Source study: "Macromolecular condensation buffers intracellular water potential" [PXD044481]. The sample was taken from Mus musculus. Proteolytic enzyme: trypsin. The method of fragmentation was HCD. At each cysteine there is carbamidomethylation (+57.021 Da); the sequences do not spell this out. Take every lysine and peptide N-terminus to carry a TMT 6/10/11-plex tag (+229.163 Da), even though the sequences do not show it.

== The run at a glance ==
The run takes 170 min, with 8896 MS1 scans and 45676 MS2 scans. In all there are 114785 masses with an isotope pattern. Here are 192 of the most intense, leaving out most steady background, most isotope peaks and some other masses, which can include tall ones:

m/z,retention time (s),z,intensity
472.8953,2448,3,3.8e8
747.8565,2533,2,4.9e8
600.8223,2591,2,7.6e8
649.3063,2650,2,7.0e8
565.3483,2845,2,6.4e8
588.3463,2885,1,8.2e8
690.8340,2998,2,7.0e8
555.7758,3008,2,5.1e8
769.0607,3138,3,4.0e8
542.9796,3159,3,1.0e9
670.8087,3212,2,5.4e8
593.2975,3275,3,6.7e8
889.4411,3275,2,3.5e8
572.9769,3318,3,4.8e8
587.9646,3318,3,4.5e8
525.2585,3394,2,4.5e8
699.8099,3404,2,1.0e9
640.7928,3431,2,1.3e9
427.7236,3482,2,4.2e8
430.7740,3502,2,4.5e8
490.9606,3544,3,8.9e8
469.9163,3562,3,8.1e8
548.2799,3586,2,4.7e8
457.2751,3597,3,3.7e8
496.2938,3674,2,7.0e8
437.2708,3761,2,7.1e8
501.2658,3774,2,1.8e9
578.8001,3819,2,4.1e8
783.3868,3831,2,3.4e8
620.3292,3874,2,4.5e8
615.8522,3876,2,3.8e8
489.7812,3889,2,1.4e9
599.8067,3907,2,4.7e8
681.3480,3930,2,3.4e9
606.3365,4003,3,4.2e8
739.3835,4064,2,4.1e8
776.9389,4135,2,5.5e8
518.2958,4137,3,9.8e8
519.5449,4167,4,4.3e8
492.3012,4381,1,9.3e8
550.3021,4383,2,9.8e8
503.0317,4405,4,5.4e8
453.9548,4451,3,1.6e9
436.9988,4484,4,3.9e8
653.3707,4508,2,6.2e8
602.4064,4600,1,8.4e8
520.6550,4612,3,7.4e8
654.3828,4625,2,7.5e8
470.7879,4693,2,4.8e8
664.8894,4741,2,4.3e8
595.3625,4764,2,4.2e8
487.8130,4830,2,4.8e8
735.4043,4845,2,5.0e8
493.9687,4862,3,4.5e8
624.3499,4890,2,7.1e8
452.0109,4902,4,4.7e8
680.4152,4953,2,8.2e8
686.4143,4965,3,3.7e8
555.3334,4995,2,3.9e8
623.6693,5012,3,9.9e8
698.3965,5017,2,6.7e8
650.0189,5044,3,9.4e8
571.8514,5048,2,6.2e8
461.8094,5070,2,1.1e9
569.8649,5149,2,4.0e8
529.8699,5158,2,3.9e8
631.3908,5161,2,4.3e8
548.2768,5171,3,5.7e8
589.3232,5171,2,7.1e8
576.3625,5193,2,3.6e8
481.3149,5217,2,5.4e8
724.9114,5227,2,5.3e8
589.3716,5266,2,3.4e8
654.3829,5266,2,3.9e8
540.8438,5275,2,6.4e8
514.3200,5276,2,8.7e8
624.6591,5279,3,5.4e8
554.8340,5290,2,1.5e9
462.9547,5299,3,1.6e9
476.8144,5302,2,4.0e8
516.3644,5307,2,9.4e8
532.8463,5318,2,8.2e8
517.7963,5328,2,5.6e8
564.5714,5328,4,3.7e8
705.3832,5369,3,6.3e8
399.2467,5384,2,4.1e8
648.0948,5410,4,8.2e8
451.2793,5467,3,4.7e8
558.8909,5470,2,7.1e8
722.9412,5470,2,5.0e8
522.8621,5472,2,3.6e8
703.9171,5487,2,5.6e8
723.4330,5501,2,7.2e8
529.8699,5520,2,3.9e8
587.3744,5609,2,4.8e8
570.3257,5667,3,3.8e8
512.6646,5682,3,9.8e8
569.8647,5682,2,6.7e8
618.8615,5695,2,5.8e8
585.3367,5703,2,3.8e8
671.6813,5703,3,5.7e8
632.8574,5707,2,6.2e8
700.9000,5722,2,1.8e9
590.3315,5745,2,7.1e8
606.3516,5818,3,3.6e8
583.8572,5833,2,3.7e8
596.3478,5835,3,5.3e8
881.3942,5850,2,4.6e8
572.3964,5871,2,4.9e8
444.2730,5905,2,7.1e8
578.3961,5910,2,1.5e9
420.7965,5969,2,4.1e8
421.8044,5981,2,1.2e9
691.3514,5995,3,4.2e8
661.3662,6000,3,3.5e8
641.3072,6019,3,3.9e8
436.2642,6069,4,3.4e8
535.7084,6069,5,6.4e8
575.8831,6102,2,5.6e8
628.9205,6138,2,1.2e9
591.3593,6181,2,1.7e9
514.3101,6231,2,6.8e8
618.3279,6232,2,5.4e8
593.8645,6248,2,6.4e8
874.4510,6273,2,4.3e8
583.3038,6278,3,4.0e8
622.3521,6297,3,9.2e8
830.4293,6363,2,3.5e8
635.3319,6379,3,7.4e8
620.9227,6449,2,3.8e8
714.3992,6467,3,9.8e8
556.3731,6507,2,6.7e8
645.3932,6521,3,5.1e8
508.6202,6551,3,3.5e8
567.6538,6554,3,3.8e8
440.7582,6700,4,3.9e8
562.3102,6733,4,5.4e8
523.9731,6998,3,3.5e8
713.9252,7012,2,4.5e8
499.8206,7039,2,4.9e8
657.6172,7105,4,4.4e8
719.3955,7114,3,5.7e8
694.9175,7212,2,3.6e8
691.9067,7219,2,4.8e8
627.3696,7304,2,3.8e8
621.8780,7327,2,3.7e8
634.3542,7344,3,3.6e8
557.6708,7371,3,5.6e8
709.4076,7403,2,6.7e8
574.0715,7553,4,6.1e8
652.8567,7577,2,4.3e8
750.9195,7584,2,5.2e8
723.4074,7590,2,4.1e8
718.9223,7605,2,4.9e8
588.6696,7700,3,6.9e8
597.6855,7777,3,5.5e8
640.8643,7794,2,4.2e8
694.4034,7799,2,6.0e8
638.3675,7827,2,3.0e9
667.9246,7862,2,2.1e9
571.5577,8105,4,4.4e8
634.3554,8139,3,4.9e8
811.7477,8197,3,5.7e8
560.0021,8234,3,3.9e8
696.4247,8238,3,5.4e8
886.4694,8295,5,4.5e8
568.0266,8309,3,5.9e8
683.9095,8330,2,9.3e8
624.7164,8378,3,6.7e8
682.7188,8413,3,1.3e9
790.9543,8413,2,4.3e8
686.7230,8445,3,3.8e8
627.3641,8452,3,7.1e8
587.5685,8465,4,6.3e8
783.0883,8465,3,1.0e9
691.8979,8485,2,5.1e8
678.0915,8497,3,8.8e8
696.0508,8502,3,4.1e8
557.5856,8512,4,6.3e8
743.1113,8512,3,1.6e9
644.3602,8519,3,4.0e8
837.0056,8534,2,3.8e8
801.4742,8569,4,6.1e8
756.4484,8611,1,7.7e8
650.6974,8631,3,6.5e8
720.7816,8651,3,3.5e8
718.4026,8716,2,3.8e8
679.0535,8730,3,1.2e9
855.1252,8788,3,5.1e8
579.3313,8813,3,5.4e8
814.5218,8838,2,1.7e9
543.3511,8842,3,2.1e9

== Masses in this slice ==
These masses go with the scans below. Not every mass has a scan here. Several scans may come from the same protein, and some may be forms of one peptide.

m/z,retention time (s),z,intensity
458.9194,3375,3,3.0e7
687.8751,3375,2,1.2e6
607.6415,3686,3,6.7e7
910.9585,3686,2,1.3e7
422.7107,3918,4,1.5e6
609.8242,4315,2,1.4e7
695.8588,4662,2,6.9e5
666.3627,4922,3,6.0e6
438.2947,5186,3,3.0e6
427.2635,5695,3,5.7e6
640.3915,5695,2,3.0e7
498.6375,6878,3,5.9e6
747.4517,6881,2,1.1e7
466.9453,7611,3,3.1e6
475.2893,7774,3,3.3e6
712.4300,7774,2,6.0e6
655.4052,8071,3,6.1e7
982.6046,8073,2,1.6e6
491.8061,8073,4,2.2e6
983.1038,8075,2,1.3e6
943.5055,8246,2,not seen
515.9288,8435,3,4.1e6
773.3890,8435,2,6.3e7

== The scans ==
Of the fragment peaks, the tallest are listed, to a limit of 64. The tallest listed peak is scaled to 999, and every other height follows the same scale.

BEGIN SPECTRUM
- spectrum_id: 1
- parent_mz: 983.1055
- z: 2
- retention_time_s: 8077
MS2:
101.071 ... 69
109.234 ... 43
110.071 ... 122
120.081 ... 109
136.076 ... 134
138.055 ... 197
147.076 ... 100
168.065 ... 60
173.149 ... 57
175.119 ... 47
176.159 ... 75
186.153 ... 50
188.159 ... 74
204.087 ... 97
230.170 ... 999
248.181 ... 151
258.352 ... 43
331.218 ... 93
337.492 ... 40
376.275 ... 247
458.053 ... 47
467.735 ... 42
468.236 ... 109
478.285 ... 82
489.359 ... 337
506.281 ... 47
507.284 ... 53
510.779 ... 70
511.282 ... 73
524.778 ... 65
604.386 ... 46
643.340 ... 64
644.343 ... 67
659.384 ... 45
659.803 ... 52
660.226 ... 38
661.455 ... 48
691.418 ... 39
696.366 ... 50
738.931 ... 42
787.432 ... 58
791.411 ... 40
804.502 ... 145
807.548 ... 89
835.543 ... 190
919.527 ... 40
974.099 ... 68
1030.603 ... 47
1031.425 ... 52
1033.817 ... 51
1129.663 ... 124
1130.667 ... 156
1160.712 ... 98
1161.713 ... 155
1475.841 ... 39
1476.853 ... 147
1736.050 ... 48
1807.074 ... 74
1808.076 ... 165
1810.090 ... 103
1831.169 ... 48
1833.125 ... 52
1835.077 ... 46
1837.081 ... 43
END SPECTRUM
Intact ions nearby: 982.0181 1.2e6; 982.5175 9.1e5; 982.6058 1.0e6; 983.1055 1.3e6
Top hit: TFKPIDLSDLK picked at isotope +1
Confidence: almost certain, 99%
Other candidates: n/a
From: Mapk-regulated corepressor-interacting protein 1 (Mcrip1, Q3UGS4)
Peak annotations: immonium F (120.081), tag ion (230.170), b1 (331.218), y1 (376.275), b2 (478.285), y2 (489.359), y3 (604.386), y4 (691.418), y5 (804.502), a3 (807.548), b3 (835.543), y6 (919.527), p-NH3 2+ (974.099), y8 (1129.663), y8 13C (1130.667), b6 (1160.712), b6 13C (1161.713), b9 (1475.841), b9 13C (1476.853)

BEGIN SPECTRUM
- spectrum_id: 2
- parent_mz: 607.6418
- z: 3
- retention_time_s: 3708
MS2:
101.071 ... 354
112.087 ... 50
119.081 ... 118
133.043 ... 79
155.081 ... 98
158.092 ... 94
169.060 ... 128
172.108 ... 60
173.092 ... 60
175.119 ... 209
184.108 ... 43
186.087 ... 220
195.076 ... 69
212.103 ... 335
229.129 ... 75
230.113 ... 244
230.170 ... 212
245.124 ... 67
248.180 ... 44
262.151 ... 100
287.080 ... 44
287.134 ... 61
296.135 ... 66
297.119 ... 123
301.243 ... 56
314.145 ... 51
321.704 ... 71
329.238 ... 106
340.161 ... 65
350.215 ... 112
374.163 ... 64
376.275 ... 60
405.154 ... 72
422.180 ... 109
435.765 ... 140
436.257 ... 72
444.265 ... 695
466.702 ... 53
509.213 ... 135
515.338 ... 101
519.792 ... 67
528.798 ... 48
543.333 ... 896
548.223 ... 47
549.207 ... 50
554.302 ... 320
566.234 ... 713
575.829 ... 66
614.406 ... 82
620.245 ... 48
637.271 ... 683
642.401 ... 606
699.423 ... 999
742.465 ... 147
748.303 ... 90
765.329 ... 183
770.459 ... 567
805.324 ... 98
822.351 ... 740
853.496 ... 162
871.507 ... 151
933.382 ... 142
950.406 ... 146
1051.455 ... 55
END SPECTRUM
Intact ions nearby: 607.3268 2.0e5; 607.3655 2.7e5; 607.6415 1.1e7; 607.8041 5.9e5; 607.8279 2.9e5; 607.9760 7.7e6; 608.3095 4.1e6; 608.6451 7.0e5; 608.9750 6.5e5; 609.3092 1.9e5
Top hit: VDVVGATQGQAGSCSR
Confidence: almost certain, 99%
Other candidates: n/a
From: Eukaryotic translation initiation factor 4B (Eif4b, Q8BGD9)
Peak annotations: immonium Q (101.071), immonium R-NH3 (112.087), immonium C(cam) (133.043), AT-H2O internal (155.081), y1-NH3 (158.092), AT internal (173.092), y1 (175.119), QG internal (186.087), TQ-H2O internal (212.103), TQ internal (230.113), tag ion (230.170), y2-NH3 (245.124), y2 (262.151), TQG internal (287.134), a1 (301.243), QGQ internal (314.145), b1 (329.238), y7-H2O 2+ (374.163), y3-NH3 (405.154), y3 (422.180), b2 (444.265), y9-H2O 2+ (466.702), y4 (509.213), a3 (515.338), b3 (543.333), y5-H2O (548.223), y5-NH3 (549.207), y5 (566.234), a4 (614.406), y6-NH3 (620.245), y6 (637.271), b4 (642.401), b5 (699.423), a6 (742.465), y7-NH3 (748.303), y7 (765.329), b6 (770.459), y8-NH3 (805.324), y8 (822.351), b7-H2O (853.496), b7 (871.507), y9-NH3 (933.382), y9 (950.406), y10 (1051.455)

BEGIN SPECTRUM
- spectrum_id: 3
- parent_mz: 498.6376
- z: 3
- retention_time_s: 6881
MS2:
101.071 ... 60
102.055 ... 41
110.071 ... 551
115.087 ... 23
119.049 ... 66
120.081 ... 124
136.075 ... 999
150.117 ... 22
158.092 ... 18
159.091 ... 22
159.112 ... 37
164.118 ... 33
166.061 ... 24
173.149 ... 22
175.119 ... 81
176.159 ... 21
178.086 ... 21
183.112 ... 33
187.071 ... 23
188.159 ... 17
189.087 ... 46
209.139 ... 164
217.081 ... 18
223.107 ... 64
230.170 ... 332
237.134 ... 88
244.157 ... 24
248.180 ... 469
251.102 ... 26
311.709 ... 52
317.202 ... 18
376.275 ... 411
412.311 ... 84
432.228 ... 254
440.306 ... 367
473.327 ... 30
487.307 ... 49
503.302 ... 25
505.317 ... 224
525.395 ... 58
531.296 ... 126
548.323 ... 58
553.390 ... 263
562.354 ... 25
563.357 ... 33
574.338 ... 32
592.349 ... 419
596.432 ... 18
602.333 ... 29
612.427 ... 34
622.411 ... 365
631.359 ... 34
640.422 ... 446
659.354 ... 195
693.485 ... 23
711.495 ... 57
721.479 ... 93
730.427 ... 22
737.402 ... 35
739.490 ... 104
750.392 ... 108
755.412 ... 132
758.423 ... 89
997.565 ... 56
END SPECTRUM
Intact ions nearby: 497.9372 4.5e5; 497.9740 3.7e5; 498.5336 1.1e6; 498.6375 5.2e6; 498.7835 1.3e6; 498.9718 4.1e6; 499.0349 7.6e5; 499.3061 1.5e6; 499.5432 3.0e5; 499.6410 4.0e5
Top hit: PLISVYSEK
Confidence: almost certain, 99%
Other candidates: n/a
From: Large ribosomal subunit protein uL4 (Rpl4, Q9D8E6)
Peak annotations: immonium E (102.055), immonium Y (136.075), SE-CO internal (189.087), SE internal (217.081), YS-CO internal (223.107), tag ion (230.170), y2-H2O 2+ (244.157), YS internal (251.102), y1 (376.275), a2 (412.311), b2 (440.306), y2-H2O (487.307), y2 (505.317), a3 (525.395), b3 (553.390), y3-H2O (574.338), y3 (592.349), a4 (612.427), b4-H2O (622.411), b4 (640.422), a5 (711.495), b5-H2O (721.479), y4-H2O (737.402), b5 (739.490), y4 (755.412)

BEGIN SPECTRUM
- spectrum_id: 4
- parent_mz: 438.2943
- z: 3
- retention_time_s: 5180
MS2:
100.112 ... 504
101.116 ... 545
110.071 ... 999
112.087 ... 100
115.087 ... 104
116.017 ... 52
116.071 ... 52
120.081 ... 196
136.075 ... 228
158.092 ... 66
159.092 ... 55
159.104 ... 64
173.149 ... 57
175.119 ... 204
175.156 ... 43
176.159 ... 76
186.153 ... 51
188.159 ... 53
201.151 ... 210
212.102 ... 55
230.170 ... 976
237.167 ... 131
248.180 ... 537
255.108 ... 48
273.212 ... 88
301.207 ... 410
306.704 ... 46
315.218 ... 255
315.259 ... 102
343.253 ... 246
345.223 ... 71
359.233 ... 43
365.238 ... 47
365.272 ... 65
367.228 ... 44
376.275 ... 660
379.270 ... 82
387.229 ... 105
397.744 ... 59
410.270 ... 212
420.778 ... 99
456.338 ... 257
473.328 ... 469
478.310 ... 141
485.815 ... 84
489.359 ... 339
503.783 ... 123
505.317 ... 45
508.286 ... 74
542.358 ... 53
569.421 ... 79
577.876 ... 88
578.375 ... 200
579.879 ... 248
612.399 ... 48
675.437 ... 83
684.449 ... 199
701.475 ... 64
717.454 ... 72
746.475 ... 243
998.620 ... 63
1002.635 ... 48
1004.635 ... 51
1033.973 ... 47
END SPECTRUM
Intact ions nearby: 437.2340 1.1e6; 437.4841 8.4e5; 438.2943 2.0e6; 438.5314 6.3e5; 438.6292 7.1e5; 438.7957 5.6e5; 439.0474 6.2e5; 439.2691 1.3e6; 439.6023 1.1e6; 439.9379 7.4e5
Top hit: ILLDRPK
Confidence: almost certain, 99%
Other candidates: n/a
From: MAP kinase-activated protein kinase 5 (Mapkapk5, O54992)
Peak annotations: immonium R-NH3 (112.087), tag ion (230.170), y2 2+ (237.167), y3-NH3 2+ (306.704), y3 2+ (315.218), a1 (315.259), b1 (343.253), y1 (376.275), b5 2+ (420.778), b2 (456.338), y2 (473.328), y6 2+ (485.815), b3 (569.421), y3-NH3 (612.399), b4 (684.449)

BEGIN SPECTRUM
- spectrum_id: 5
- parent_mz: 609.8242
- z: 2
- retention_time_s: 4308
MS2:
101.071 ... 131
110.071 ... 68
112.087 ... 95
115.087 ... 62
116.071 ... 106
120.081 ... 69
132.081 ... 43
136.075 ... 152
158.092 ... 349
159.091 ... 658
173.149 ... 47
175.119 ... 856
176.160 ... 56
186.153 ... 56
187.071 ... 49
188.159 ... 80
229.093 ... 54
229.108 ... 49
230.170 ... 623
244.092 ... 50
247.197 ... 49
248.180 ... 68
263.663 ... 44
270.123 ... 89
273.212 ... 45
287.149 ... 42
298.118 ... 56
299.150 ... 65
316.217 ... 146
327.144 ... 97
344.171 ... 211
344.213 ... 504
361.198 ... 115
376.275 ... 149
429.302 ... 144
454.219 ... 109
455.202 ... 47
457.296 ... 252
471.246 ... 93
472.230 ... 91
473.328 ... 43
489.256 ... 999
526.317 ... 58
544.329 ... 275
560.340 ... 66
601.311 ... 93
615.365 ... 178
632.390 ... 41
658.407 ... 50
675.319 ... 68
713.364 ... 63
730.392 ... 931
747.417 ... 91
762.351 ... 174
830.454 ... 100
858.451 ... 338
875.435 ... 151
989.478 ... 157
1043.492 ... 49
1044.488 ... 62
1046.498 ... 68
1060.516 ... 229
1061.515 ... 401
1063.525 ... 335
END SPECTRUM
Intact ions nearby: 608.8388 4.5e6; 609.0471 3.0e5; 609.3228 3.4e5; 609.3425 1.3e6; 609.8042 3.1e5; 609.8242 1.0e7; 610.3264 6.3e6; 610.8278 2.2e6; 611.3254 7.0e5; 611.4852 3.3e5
Top hit: NLSADQWR
Confidence: almost certain, 99%
Other candidates: n/a
From: Nck-associated protein 1 (Nckap1, P28660)
Peak annotations: immonium Q (101.071), immonium R-NH3 (112.087), y1-NH3 (158.092), immonium W (159.091), y1 (175.119), AD internal (187.071), tag ion (230.170), DQ internal (244.092), a1 (316.217), y2-NH3 (344.171), b1 (344.213), y2 (361.198), a2 (429.302), b2 (457.296), y3-H2O (471.246), y3-NH3 (472.230), y3 (489.256), b3-H2O (526.317), b3 (544.329), p-NH3 2+ (601.311), b4 (615.365), y5 (675.319), b5-NH3 (713.364), b5 (730.392), y6 (762.351), a6 (830.454), b6 (858.451), y7 (875.435)

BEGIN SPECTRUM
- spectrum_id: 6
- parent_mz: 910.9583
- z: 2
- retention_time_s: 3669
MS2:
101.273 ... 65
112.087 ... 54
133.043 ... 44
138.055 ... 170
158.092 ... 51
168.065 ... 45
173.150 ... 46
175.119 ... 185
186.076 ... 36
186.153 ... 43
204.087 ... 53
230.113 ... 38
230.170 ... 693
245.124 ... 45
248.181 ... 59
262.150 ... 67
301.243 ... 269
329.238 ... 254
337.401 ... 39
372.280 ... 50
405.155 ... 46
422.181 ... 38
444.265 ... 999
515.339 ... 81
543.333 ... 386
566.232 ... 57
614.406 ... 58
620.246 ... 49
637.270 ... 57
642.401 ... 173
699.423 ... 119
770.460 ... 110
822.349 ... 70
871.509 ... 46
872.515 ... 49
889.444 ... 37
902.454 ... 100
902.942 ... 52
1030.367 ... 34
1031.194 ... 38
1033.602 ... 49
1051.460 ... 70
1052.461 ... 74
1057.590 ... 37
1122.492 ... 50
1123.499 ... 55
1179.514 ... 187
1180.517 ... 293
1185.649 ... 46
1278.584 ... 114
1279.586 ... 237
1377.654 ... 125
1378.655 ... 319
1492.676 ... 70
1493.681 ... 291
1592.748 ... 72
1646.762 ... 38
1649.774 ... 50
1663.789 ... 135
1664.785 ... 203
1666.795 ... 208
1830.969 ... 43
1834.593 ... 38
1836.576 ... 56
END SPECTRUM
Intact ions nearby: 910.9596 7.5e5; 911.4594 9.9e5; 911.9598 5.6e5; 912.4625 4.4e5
The same neutral mass as scan 2, at another charge. Shared peaks include scan 2's b7, y1, y2, y3, y5, y6, y8 and y10.
Top hit: VDVVGATQGQAGSCSR
Confidence: almost certain, 99%
Other candidates: n/a
From: Eukaryotic translation initiation factor 4B (Eif4b, Q8BGD9)
Peak annotations: immonium R-NH3 (112.087), immonium C(cam) (133.043), y1-NH3 (158.092), y1 (175.119), TQ internal (230.113), tag ion (230.170), y2-NH3 (245.124), y2 (262.150), a1 (301.243), b1 (329.238), y3-NH3 (405.155), y3 (422.181), b2 (444.265), a3 (515.339), b3 (543.333), y5 (566.232), a4 (614.406), y6-NH3 (620.246), y6 (637.270), b4 (642.401), b5 (699.423), b6 (770.460), y8 (822.349), b7 (871.509), b7 13C (872.515), y10 (1051.460), y10 13C (1052.461), y11 (1122.492), y11 13C (1123.499), y12 (1179.514), y13 (1278.584), y14 (1377.654), y15 (1492.676)

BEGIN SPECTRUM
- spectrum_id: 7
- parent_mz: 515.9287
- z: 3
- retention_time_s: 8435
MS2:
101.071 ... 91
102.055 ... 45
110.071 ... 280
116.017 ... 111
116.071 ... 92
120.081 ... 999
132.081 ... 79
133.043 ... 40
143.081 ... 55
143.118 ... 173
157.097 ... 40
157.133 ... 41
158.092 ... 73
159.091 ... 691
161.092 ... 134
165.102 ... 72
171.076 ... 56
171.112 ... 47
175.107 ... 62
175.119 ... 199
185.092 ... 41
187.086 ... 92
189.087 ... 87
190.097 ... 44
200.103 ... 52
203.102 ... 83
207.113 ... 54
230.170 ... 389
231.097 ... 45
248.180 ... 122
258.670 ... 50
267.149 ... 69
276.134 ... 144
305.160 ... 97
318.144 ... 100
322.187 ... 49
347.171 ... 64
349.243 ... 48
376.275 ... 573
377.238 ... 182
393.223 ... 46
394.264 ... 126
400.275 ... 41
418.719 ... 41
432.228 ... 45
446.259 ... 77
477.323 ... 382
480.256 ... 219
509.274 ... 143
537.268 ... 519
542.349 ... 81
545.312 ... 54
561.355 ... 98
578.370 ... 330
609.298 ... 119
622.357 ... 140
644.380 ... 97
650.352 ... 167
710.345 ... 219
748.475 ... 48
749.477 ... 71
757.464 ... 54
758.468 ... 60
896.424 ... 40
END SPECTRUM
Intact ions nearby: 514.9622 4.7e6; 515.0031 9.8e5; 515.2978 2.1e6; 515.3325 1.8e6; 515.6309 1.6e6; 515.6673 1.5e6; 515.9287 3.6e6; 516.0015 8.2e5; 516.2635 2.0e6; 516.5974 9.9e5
Top hit: FCIWTESAFR
Confidence: almost certain, 99%
Other candidates: n/a
From: Large ribosomal subunit protein uL4 (Rpl4, Q9D8E6)
Peak annotations: immonium E (102.055), immonium F (120.081), immonium C(cam) (133.043), y1-NH3 (158.092), immonium W (159.091), y1 (175.119), TE-CO internal (203.102), tag ion (230.170), TE internal (231.097), y2-NH3 (305.160), y2 (322.187), a1 (349.243), b1 (377.238), y3 (393.223), y4 (480.256), a2 (509.274), b2 (537.268), y5 (609.298), a3 (622.357), b3 (650.352), y6 (710.345), y7 (896.424)

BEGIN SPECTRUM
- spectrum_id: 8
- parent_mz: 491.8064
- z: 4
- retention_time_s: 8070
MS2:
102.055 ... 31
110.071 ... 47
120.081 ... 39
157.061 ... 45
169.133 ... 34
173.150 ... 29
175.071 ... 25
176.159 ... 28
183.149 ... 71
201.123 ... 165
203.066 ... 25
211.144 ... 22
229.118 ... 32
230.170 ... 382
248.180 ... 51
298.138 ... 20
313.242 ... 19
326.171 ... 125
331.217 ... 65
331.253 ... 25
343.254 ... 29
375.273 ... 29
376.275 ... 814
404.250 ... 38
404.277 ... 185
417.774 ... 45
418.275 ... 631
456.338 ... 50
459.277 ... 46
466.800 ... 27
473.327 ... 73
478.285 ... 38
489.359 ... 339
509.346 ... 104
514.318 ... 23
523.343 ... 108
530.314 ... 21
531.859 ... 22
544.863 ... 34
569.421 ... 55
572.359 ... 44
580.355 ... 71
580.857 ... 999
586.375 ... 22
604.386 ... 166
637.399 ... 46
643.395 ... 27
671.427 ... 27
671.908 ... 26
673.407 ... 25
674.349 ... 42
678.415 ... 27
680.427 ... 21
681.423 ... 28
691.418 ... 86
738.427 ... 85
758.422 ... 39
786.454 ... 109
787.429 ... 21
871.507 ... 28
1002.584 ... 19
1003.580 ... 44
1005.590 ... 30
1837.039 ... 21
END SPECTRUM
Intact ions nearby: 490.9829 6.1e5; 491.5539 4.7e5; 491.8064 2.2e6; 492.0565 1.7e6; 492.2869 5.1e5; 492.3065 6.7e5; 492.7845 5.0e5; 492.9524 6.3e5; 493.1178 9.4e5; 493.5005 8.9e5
Top hit: TFKPIDLSDLK
Confidence: almost certain, 99%
Other candidates: n/a
From: Mapk-regulated corepressor-interacting protein 1 (Mcrip1, Q3UGS4)
Peak annotations: immonium F (120.081), SD-CO internal (175.071), PI-CO internal (183.149), LS internal (201.123), SD internal (203.066), PI internal (211.144), ID internal (229.118), tag ion (230.170), PID internal (326.171), b1 (331.217), y1 (376.275), b3 2+ (418.275), b4 2+ (466.800), b2 (478.285), y2 (489.359), b5 2+ (523.343), b6 2+ (580.857), y3-H2O (586.375), y3 (604.386), b7 2+ (637.399), b8-H2O 2+ (671.908), y4-H2O (673.407), y4 (691.418), b9 2+ (738.427), b10-NH3 2+ (786.454)

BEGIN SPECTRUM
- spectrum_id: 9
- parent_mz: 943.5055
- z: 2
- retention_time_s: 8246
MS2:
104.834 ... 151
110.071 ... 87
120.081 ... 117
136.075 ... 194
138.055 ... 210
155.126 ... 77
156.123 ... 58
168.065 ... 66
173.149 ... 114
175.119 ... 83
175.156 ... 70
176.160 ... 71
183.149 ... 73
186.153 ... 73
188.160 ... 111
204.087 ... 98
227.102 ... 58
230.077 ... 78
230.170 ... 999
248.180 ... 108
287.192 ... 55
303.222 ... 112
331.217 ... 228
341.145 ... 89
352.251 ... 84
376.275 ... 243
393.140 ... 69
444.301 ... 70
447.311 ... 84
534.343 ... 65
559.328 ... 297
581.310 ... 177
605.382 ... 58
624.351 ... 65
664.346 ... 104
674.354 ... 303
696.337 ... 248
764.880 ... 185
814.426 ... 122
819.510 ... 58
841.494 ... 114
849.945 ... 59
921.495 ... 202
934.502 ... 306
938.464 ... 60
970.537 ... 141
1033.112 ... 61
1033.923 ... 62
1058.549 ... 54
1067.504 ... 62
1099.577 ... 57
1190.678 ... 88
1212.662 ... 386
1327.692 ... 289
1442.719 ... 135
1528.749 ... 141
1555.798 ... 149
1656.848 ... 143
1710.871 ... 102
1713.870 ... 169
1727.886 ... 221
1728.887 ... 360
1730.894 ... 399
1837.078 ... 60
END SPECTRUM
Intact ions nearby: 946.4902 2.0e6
Top hit: TIDDLEETLASAK + a sodium ion in place of a proton (+21.982 Da) (site open)
Confidence: highly likely, 90%
Other candidates: n/a
From: Isoform 2 of Tropomyosin beta chain (Tpm2, P58774-2)
Peak annotations: tag ion (230.170), a1 (303.222), b1 (331.217), y1 (376.275), b2 (444.301), y2 (447.311), y3 (534.343), b3 (559.328), y4 (605.382), y10 2+ (664.346), b4 (674.354), y6 (819.510), p-H2O 2+ (934.502), y7 (970.537), b7 (1067.504), y8 (1099.577), y9 (1212.662), y10 (1327.692), y11 (1442.719), y12 (1555.798)

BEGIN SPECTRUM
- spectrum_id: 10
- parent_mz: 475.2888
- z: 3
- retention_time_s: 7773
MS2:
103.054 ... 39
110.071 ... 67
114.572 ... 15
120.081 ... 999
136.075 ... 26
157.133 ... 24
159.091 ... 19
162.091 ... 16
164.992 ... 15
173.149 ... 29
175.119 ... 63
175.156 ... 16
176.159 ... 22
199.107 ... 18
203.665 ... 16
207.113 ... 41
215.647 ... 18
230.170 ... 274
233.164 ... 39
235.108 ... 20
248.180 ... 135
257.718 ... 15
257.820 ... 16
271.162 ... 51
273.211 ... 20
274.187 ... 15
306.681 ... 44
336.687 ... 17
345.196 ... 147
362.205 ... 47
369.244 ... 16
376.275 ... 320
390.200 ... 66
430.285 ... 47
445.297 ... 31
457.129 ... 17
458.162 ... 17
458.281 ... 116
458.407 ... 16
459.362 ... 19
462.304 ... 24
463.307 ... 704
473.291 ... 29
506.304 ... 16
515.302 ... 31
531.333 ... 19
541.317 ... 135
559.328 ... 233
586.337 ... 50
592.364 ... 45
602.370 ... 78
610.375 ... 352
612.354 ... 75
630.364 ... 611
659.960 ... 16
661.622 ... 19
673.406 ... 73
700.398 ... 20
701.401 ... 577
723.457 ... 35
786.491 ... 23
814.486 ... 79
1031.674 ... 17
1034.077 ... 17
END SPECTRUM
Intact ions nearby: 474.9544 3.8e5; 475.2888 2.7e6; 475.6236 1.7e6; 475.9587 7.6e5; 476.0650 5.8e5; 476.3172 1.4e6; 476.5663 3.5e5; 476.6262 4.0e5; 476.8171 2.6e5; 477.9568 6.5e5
Top hit: DITAALFSK
Confidence: almost certain, 99%
Other candidates: n/a
From: WD and tetratricopeptide repeats protein 1 (Wdtc1, Q80ZK9)
Peak annotations: immonium F (120.081), FS-CO internal (207.113), tag ion (230.170), FS internal (235.108), b1 (345.196), y1 (376.275), a2 (430.285), y2-H2O (445.297), b2 (458.281), y2 (463.307), a3 (531.333), b3-H2O (541.317), b3 (559.328), y3-H2O (592.364), a4 (602.370), y3 (610.375), b4-H2O (612.354), b4 (630.364), a5 (673.406), b5 (701.401), y4 (723.457), a6 (786.491), b6 (814.486)

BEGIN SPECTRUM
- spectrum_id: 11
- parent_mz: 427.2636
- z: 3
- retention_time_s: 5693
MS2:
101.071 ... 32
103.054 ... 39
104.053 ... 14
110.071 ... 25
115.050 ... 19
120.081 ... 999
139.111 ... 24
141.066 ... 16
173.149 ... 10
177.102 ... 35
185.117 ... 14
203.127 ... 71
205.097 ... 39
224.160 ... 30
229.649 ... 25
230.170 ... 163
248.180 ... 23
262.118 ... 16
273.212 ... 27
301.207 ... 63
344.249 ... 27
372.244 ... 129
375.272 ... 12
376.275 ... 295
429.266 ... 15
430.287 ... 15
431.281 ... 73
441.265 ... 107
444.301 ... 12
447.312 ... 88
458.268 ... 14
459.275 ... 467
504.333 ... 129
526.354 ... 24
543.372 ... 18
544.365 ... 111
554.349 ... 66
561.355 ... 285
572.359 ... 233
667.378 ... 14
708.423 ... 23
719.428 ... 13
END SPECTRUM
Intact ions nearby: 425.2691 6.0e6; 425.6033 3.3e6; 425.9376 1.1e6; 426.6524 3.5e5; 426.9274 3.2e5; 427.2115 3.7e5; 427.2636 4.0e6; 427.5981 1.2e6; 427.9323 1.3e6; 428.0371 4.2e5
Top hit: AASIFGGAK
Confidence: almost certain, 99%
Other candidates: n/a
From: Eukaryotic translation initiation factor 4B (Eif4b, Q8BGD9)
Peak annotations: GG internal (115.050), immonium F (120.081), FG-CO internal (177.102), FG internal (205.097), y2 2+ (224.160), tag ion (230.170), FGG internal (262.118), a1 (273.212), b1 (301.207), a2 (344.249), b2 (372.244), y1 (376.275), y2-NH3 (430.287), a3 (431.281), b3-H2O (441.265), y2 (447.312), b3 (459.275), y3 (504.333), a4 (544.365), b4-H2O (554.349), y4 (561.355), b4 (572.359), y5 (708.423), b5 (719.428)

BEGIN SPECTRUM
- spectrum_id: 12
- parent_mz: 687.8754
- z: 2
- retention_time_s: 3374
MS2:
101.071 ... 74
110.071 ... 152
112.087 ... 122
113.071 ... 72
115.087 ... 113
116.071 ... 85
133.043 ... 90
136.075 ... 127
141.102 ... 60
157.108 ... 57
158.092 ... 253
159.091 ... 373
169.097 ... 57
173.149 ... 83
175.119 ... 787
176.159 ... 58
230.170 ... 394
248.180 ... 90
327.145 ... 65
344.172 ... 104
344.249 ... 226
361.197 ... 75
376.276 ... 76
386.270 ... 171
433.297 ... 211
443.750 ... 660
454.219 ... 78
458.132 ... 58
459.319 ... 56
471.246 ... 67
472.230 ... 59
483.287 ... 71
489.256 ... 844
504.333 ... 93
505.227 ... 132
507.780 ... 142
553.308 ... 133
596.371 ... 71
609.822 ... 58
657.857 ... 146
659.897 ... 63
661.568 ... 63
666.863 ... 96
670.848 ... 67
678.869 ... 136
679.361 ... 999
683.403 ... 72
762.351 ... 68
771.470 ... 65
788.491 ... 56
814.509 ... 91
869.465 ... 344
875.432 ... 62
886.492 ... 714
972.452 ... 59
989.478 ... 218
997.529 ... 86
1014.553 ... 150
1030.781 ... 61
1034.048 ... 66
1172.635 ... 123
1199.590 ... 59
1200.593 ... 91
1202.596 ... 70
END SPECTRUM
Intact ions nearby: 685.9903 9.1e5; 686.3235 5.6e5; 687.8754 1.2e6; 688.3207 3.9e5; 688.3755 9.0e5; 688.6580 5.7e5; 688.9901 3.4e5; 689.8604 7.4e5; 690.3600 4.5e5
Against scan 5, the neutral mass is about 156.10 Da heavier. Shared peaks include scan 5's y1, y2, y3, y6 and y7. Moved by the same mass: that scan's b4 to 771.470 (b5 here), b5 to 886.492 (b6 here), b6 to 1014.553 (b7 here).
Top hit: RNLSADQWR
Confidence: almost certain, 99%
Other candidates: n/a
From: Nck-associated protein 1 (Nckap1, P28660)
Peak annotations: immonium Q (101.071), immonium R-NH3 (112.087), y1-H2O (157.108), y1-NH3 (158.092), immonium W (159.091), y1 (175.119), tag ion (230.170), y2-NH3 (344.172), y2 (361.197), b1 (386.270), b6 2+ (443.750), y3-H2O (471.246), y3-NH3 (472.230), b2-NH3 (483.287), y3 (489.256), b7 2+ (507.780), b3-NH3 (596.371), p-H2O 2+ (678.869), p-NH3 2+ (679.361), b4-NH3 (683.403), y6 (762.351), b5 (771.470), b6-NH3 (869.465), y7 (875.432), b6 (886.492), y8-NH3 (972.452), y8 (989.478), b7-NH3 (997.529), b7 (1014.553)

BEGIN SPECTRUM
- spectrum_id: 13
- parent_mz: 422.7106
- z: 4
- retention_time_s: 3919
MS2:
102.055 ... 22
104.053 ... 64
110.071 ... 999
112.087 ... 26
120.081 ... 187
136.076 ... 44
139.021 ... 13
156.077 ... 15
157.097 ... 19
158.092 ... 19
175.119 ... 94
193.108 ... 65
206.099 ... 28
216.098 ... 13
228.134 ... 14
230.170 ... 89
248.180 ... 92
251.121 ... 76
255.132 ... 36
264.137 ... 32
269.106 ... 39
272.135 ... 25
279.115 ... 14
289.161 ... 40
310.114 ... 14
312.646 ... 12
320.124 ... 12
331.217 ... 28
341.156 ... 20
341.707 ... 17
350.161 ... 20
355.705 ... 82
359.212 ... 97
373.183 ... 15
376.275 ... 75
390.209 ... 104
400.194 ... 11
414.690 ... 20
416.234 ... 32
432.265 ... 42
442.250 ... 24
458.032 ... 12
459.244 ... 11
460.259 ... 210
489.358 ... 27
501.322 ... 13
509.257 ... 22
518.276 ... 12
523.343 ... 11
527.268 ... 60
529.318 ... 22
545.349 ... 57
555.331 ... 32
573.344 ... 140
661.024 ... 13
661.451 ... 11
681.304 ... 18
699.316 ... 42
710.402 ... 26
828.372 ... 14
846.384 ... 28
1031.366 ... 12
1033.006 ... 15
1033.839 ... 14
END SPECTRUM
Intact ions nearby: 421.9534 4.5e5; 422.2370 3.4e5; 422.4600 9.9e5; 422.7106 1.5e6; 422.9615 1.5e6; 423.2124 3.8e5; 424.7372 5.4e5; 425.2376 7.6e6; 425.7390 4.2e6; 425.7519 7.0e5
Top hit: ETIHMFGDHTNR picked at isotope +1
Confidence: almost certain, 99%
Other candidates: n/a
From: WD and tetratricopeptide repeats protein 1 (Wdtc1, Q80ZK9)
Peak annotations: immonium E (102.055), immonium M (104.053), immonium H (110.071), immonium R-NH3 (112.087), immonium F (120.081), y1-NH3 (158.092), y1 (175.119), TN internal (216.098), tag ion (230.170), MF-CO internal (251.121), y4-H2O 2+ (255.132), y4 2+ (264.137), HM internal (269.106), y2-NH3 (272.135), MF internal (279.115), y2 (289.161), GDH internal (310.114), y5-H2O 2+ (312.646), FGD internal (320.124), a1 (331.217), y6-H2O 2+ (341.156), y6 2+ (350.161), b4 2+ (355.705), b1 (359.212), y3-NH3 (373.183), y3 (390.209), y7-H2O 2+ (414.690), a2 (432.265), b2-H2O (442.250), b2 (460.259), y4-H2O (509.257), y4 (527.268), a3 (545.349), b3-H2O (555.331), b3 (573.344), y6-H2O (681.304), y6 (699.316), b4 (710.402), y7-H2O (828.372), y7 (846.384)

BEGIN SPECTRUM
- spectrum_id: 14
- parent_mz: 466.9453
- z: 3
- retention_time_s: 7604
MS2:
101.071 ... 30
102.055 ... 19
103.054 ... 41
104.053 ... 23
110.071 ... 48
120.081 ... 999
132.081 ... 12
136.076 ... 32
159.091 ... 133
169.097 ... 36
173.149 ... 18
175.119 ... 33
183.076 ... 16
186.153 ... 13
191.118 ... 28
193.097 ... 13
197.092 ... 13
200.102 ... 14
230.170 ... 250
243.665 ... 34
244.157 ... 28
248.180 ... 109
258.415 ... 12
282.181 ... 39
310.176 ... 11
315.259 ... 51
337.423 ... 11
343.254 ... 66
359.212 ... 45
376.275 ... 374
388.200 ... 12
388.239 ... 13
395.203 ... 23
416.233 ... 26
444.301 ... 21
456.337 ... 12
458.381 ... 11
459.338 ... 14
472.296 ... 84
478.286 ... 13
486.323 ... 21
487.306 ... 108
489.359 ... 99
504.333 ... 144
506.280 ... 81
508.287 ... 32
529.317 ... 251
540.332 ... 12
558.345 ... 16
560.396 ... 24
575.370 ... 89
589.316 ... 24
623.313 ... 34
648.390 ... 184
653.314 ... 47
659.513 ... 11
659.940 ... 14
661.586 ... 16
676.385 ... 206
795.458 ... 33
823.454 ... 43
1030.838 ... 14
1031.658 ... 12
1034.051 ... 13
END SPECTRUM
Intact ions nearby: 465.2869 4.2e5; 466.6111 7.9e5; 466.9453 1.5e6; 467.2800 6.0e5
Top hit: LEGFFAQK picked at isotope +1
Confidence: almost certain, 99%
Other candidates: n/a
From: Deoxyribonuclease-2-alpha (Dnase2, P56542)
Peak annotations: immonium Q (101.071), immonium E (102.055), immonium F (120.081), AQ internal (200.102), tag ion (230.170), y2-NH3 2+ (244.157), a1 (315.259), b1 (343.254), y1 (376.275), a2 (444.301), b2 (472.296), y2-H2O (486.323), y2-NH3 (487.306), y2 (504.333), b3 (529.317), y3-NH3 (558.345), y3 (575.370), a4 (648.390), b4 (676.385), a5 (795.458), b5 (823.454)

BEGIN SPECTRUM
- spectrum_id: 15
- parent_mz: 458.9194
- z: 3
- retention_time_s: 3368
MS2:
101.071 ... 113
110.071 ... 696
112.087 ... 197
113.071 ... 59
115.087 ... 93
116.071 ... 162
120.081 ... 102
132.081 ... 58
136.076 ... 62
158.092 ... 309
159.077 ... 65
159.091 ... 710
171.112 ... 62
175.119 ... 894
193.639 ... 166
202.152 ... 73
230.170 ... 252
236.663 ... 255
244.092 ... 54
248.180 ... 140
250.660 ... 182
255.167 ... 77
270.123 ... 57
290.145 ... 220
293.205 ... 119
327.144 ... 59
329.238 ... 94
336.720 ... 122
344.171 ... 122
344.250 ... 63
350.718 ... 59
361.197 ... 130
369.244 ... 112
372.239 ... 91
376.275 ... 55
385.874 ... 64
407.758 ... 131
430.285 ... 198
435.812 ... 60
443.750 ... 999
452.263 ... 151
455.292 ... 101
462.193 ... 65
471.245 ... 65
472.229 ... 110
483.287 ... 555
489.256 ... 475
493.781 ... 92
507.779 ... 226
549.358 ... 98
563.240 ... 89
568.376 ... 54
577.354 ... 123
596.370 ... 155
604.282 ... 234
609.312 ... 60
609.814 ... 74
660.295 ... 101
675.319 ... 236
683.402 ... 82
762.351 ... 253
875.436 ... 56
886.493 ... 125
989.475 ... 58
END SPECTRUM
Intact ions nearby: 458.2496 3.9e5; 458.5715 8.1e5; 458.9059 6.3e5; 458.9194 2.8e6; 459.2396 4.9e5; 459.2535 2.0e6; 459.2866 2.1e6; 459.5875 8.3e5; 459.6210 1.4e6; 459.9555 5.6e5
The same neutral mass as scan 12, at another charge and at about the same time. Shared peaks include scan 12's b6 2+, b7 2+, y1, y2, y3, y6, y7 and y8.
Top hit: RNLSADQWR
Confidence: almost certain, 99%
Other candidates: n/a
From: Nck-associated protein 1 (Nckap1, P28660)
Peak annotations: immonium Q (101.071), immonium R-NH3 (112.087), y1-NH3 (158.092), SA internal (159.077), immonium W (159.091), y1 (175.119), b1 2+ (193.639), tag ion (230.170), DQ internal (244.092), b2 2+ (250.660), y2-NH3 (344.171), b4 2+ (350.718), y2 (361.197), b6 2+ (443.750), y3-H2O (471.245), y3-NH3 (472.229), b2-NH3 (483.287), y3 (489.256), b7 2+ (507.779), b3-NH3 (596.370), y4 (604.282), y5 (675.319), b4-NH3 (683.402), y6 (762.351), y7 (875.436), b6 (886.493), y8 (989.475)

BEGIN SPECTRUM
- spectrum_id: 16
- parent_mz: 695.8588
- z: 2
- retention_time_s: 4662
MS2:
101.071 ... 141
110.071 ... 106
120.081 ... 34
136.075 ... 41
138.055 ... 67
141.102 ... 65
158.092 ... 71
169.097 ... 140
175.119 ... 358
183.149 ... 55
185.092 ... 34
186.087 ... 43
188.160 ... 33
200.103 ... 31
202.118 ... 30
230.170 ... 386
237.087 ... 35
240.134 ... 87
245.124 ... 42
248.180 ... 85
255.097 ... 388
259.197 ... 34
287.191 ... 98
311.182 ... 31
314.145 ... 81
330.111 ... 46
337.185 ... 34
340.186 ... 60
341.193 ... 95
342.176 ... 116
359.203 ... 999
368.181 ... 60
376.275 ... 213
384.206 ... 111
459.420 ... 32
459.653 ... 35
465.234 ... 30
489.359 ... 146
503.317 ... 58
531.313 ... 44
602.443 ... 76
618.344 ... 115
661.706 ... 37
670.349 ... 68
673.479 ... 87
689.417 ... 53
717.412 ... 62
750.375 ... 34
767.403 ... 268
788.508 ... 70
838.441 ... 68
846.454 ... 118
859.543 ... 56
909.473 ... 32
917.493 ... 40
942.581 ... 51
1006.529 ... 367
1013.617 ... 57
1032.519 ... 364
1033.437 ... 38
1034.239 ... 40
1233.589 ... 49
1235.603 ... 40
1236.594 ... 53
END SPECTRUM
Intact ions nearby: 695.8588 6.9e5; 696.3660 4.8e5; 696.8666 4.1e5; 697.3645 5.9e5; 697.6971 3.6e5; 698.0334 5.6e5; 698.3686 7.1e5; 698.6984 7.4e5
Top hit: GPFSVEADPSR
Confidence: almost certain, 99%
Other candidates: n/a
From: Beta-1,3-N-acetylglucosaminyltransferase lunatic fringe (Lfng, O09010)
Peak annotations: immonium F (120.081), y1-NH3 (158.092), y1 (175.119), tag ion (230.170), y2-NH3 (245.124), a1 (259.197), b1 (287.191), y3-H2O (341.193), y3-NH3 (342.176), y3 (359.203), a3 (503.317), b3 (531.313), b4 (618.344), a5 (689.417), b5 (717.412), b6 (846.454), b7 (917.493), b8 (1032.519)

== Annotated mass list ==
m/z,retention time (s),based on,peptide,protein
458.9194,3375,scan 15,RNLSADQWR,Nckap1
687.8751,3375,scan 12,RNLSADQWR,Nckap1
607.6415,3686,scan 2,VDVVGATQGQAGSCSR,Eif4b
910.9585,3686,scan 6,VDVVGATQGQAGSCSR,Eif4b
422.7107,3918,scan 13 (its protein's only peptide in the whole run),ETIHMFGDHTNR picked at isotope +1,Wdtc1 (rests on one peptide)
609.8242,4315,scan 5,NLSADQWR,Nckap1
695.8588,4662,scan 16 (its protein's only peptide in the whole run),GPFSVEADPSR,Lfng (rests on one peptide)
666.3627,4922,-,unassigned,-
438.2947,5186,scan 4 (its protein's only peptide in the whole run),ILLDRPK,Mapkapk5 (rests on one peptide)
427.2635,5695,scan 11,AASIFGGAK,Eif4b
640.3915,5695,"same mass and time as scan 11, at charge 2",AASIFGGAK,Eif4b
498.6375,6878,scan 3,PLISVYSEK,Rpl4
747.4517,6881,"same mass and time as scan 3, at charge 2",PLISVYSEK,Rpl4
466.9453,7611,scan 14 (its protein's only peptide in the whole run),LEGFFAQK picked at isotope +1,Dnase2 (rests on one peptide)
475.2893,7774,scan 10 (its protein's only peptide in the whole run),DITAALFSK,Wdtc1 (rests on one peptide)
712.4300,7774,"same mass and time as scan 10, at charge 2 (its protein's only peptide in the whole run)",DITAALFSK,Wdtc1 (rests on one peptide)
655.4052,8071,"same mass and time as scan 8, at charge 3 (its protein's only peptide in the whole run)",TFKPIDLSDLK,Mcrip1 (rests on one peptide)
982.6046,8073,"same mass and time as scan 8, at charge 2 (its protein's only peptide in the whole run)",TFKPIDLSDLK,Mcrip1 (rests on one peptide)
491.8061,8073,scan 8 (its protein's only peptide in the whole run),TFKPIDLSDLK,Mcrip1 (rests on one peptide)
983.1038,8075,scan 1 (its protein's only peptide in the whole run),TFKPIDLSDLK picked at isotope +1,Mcrip1 (rests on one peptide)
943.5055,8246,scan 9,"TIDDLEETLASAK plus a sodium ion in place of a proton (+21.982 Da), site not determined",Tpm2
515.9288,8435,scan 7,FCIWTESAFR,Rpl4
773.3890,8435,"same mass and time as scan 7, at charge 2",FCIWTESAFR,Rpl4

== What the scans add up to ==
- Scans 2, 6 and 11: 2 peptides of Eukaryotic translation initiation factor 4B (Eif4b, Q8BGD9). These scans cover residues 357-365 and 530-545 of its 611 residues.
- Scans 3 and 7: 2 peptides of Large ribosomal subunit protein uL4 (Rpl4, Q9D8E6). These scans cover residues 6-14 and 249-258 of its 419 residues.
- Scans 5, 12 and 15: 2 peptides of Nck-associated protein 1 (Nckap1, P28660). These scans cover residues 217-225 of its 1128 residues.
- Scans 10 and 13: 2 peptides of WD and tetratricopeptide repeats protein 1 (Wdtc1, Q80ZK9). These scans cover residues 125-136 and 477-485 of its 677 residues.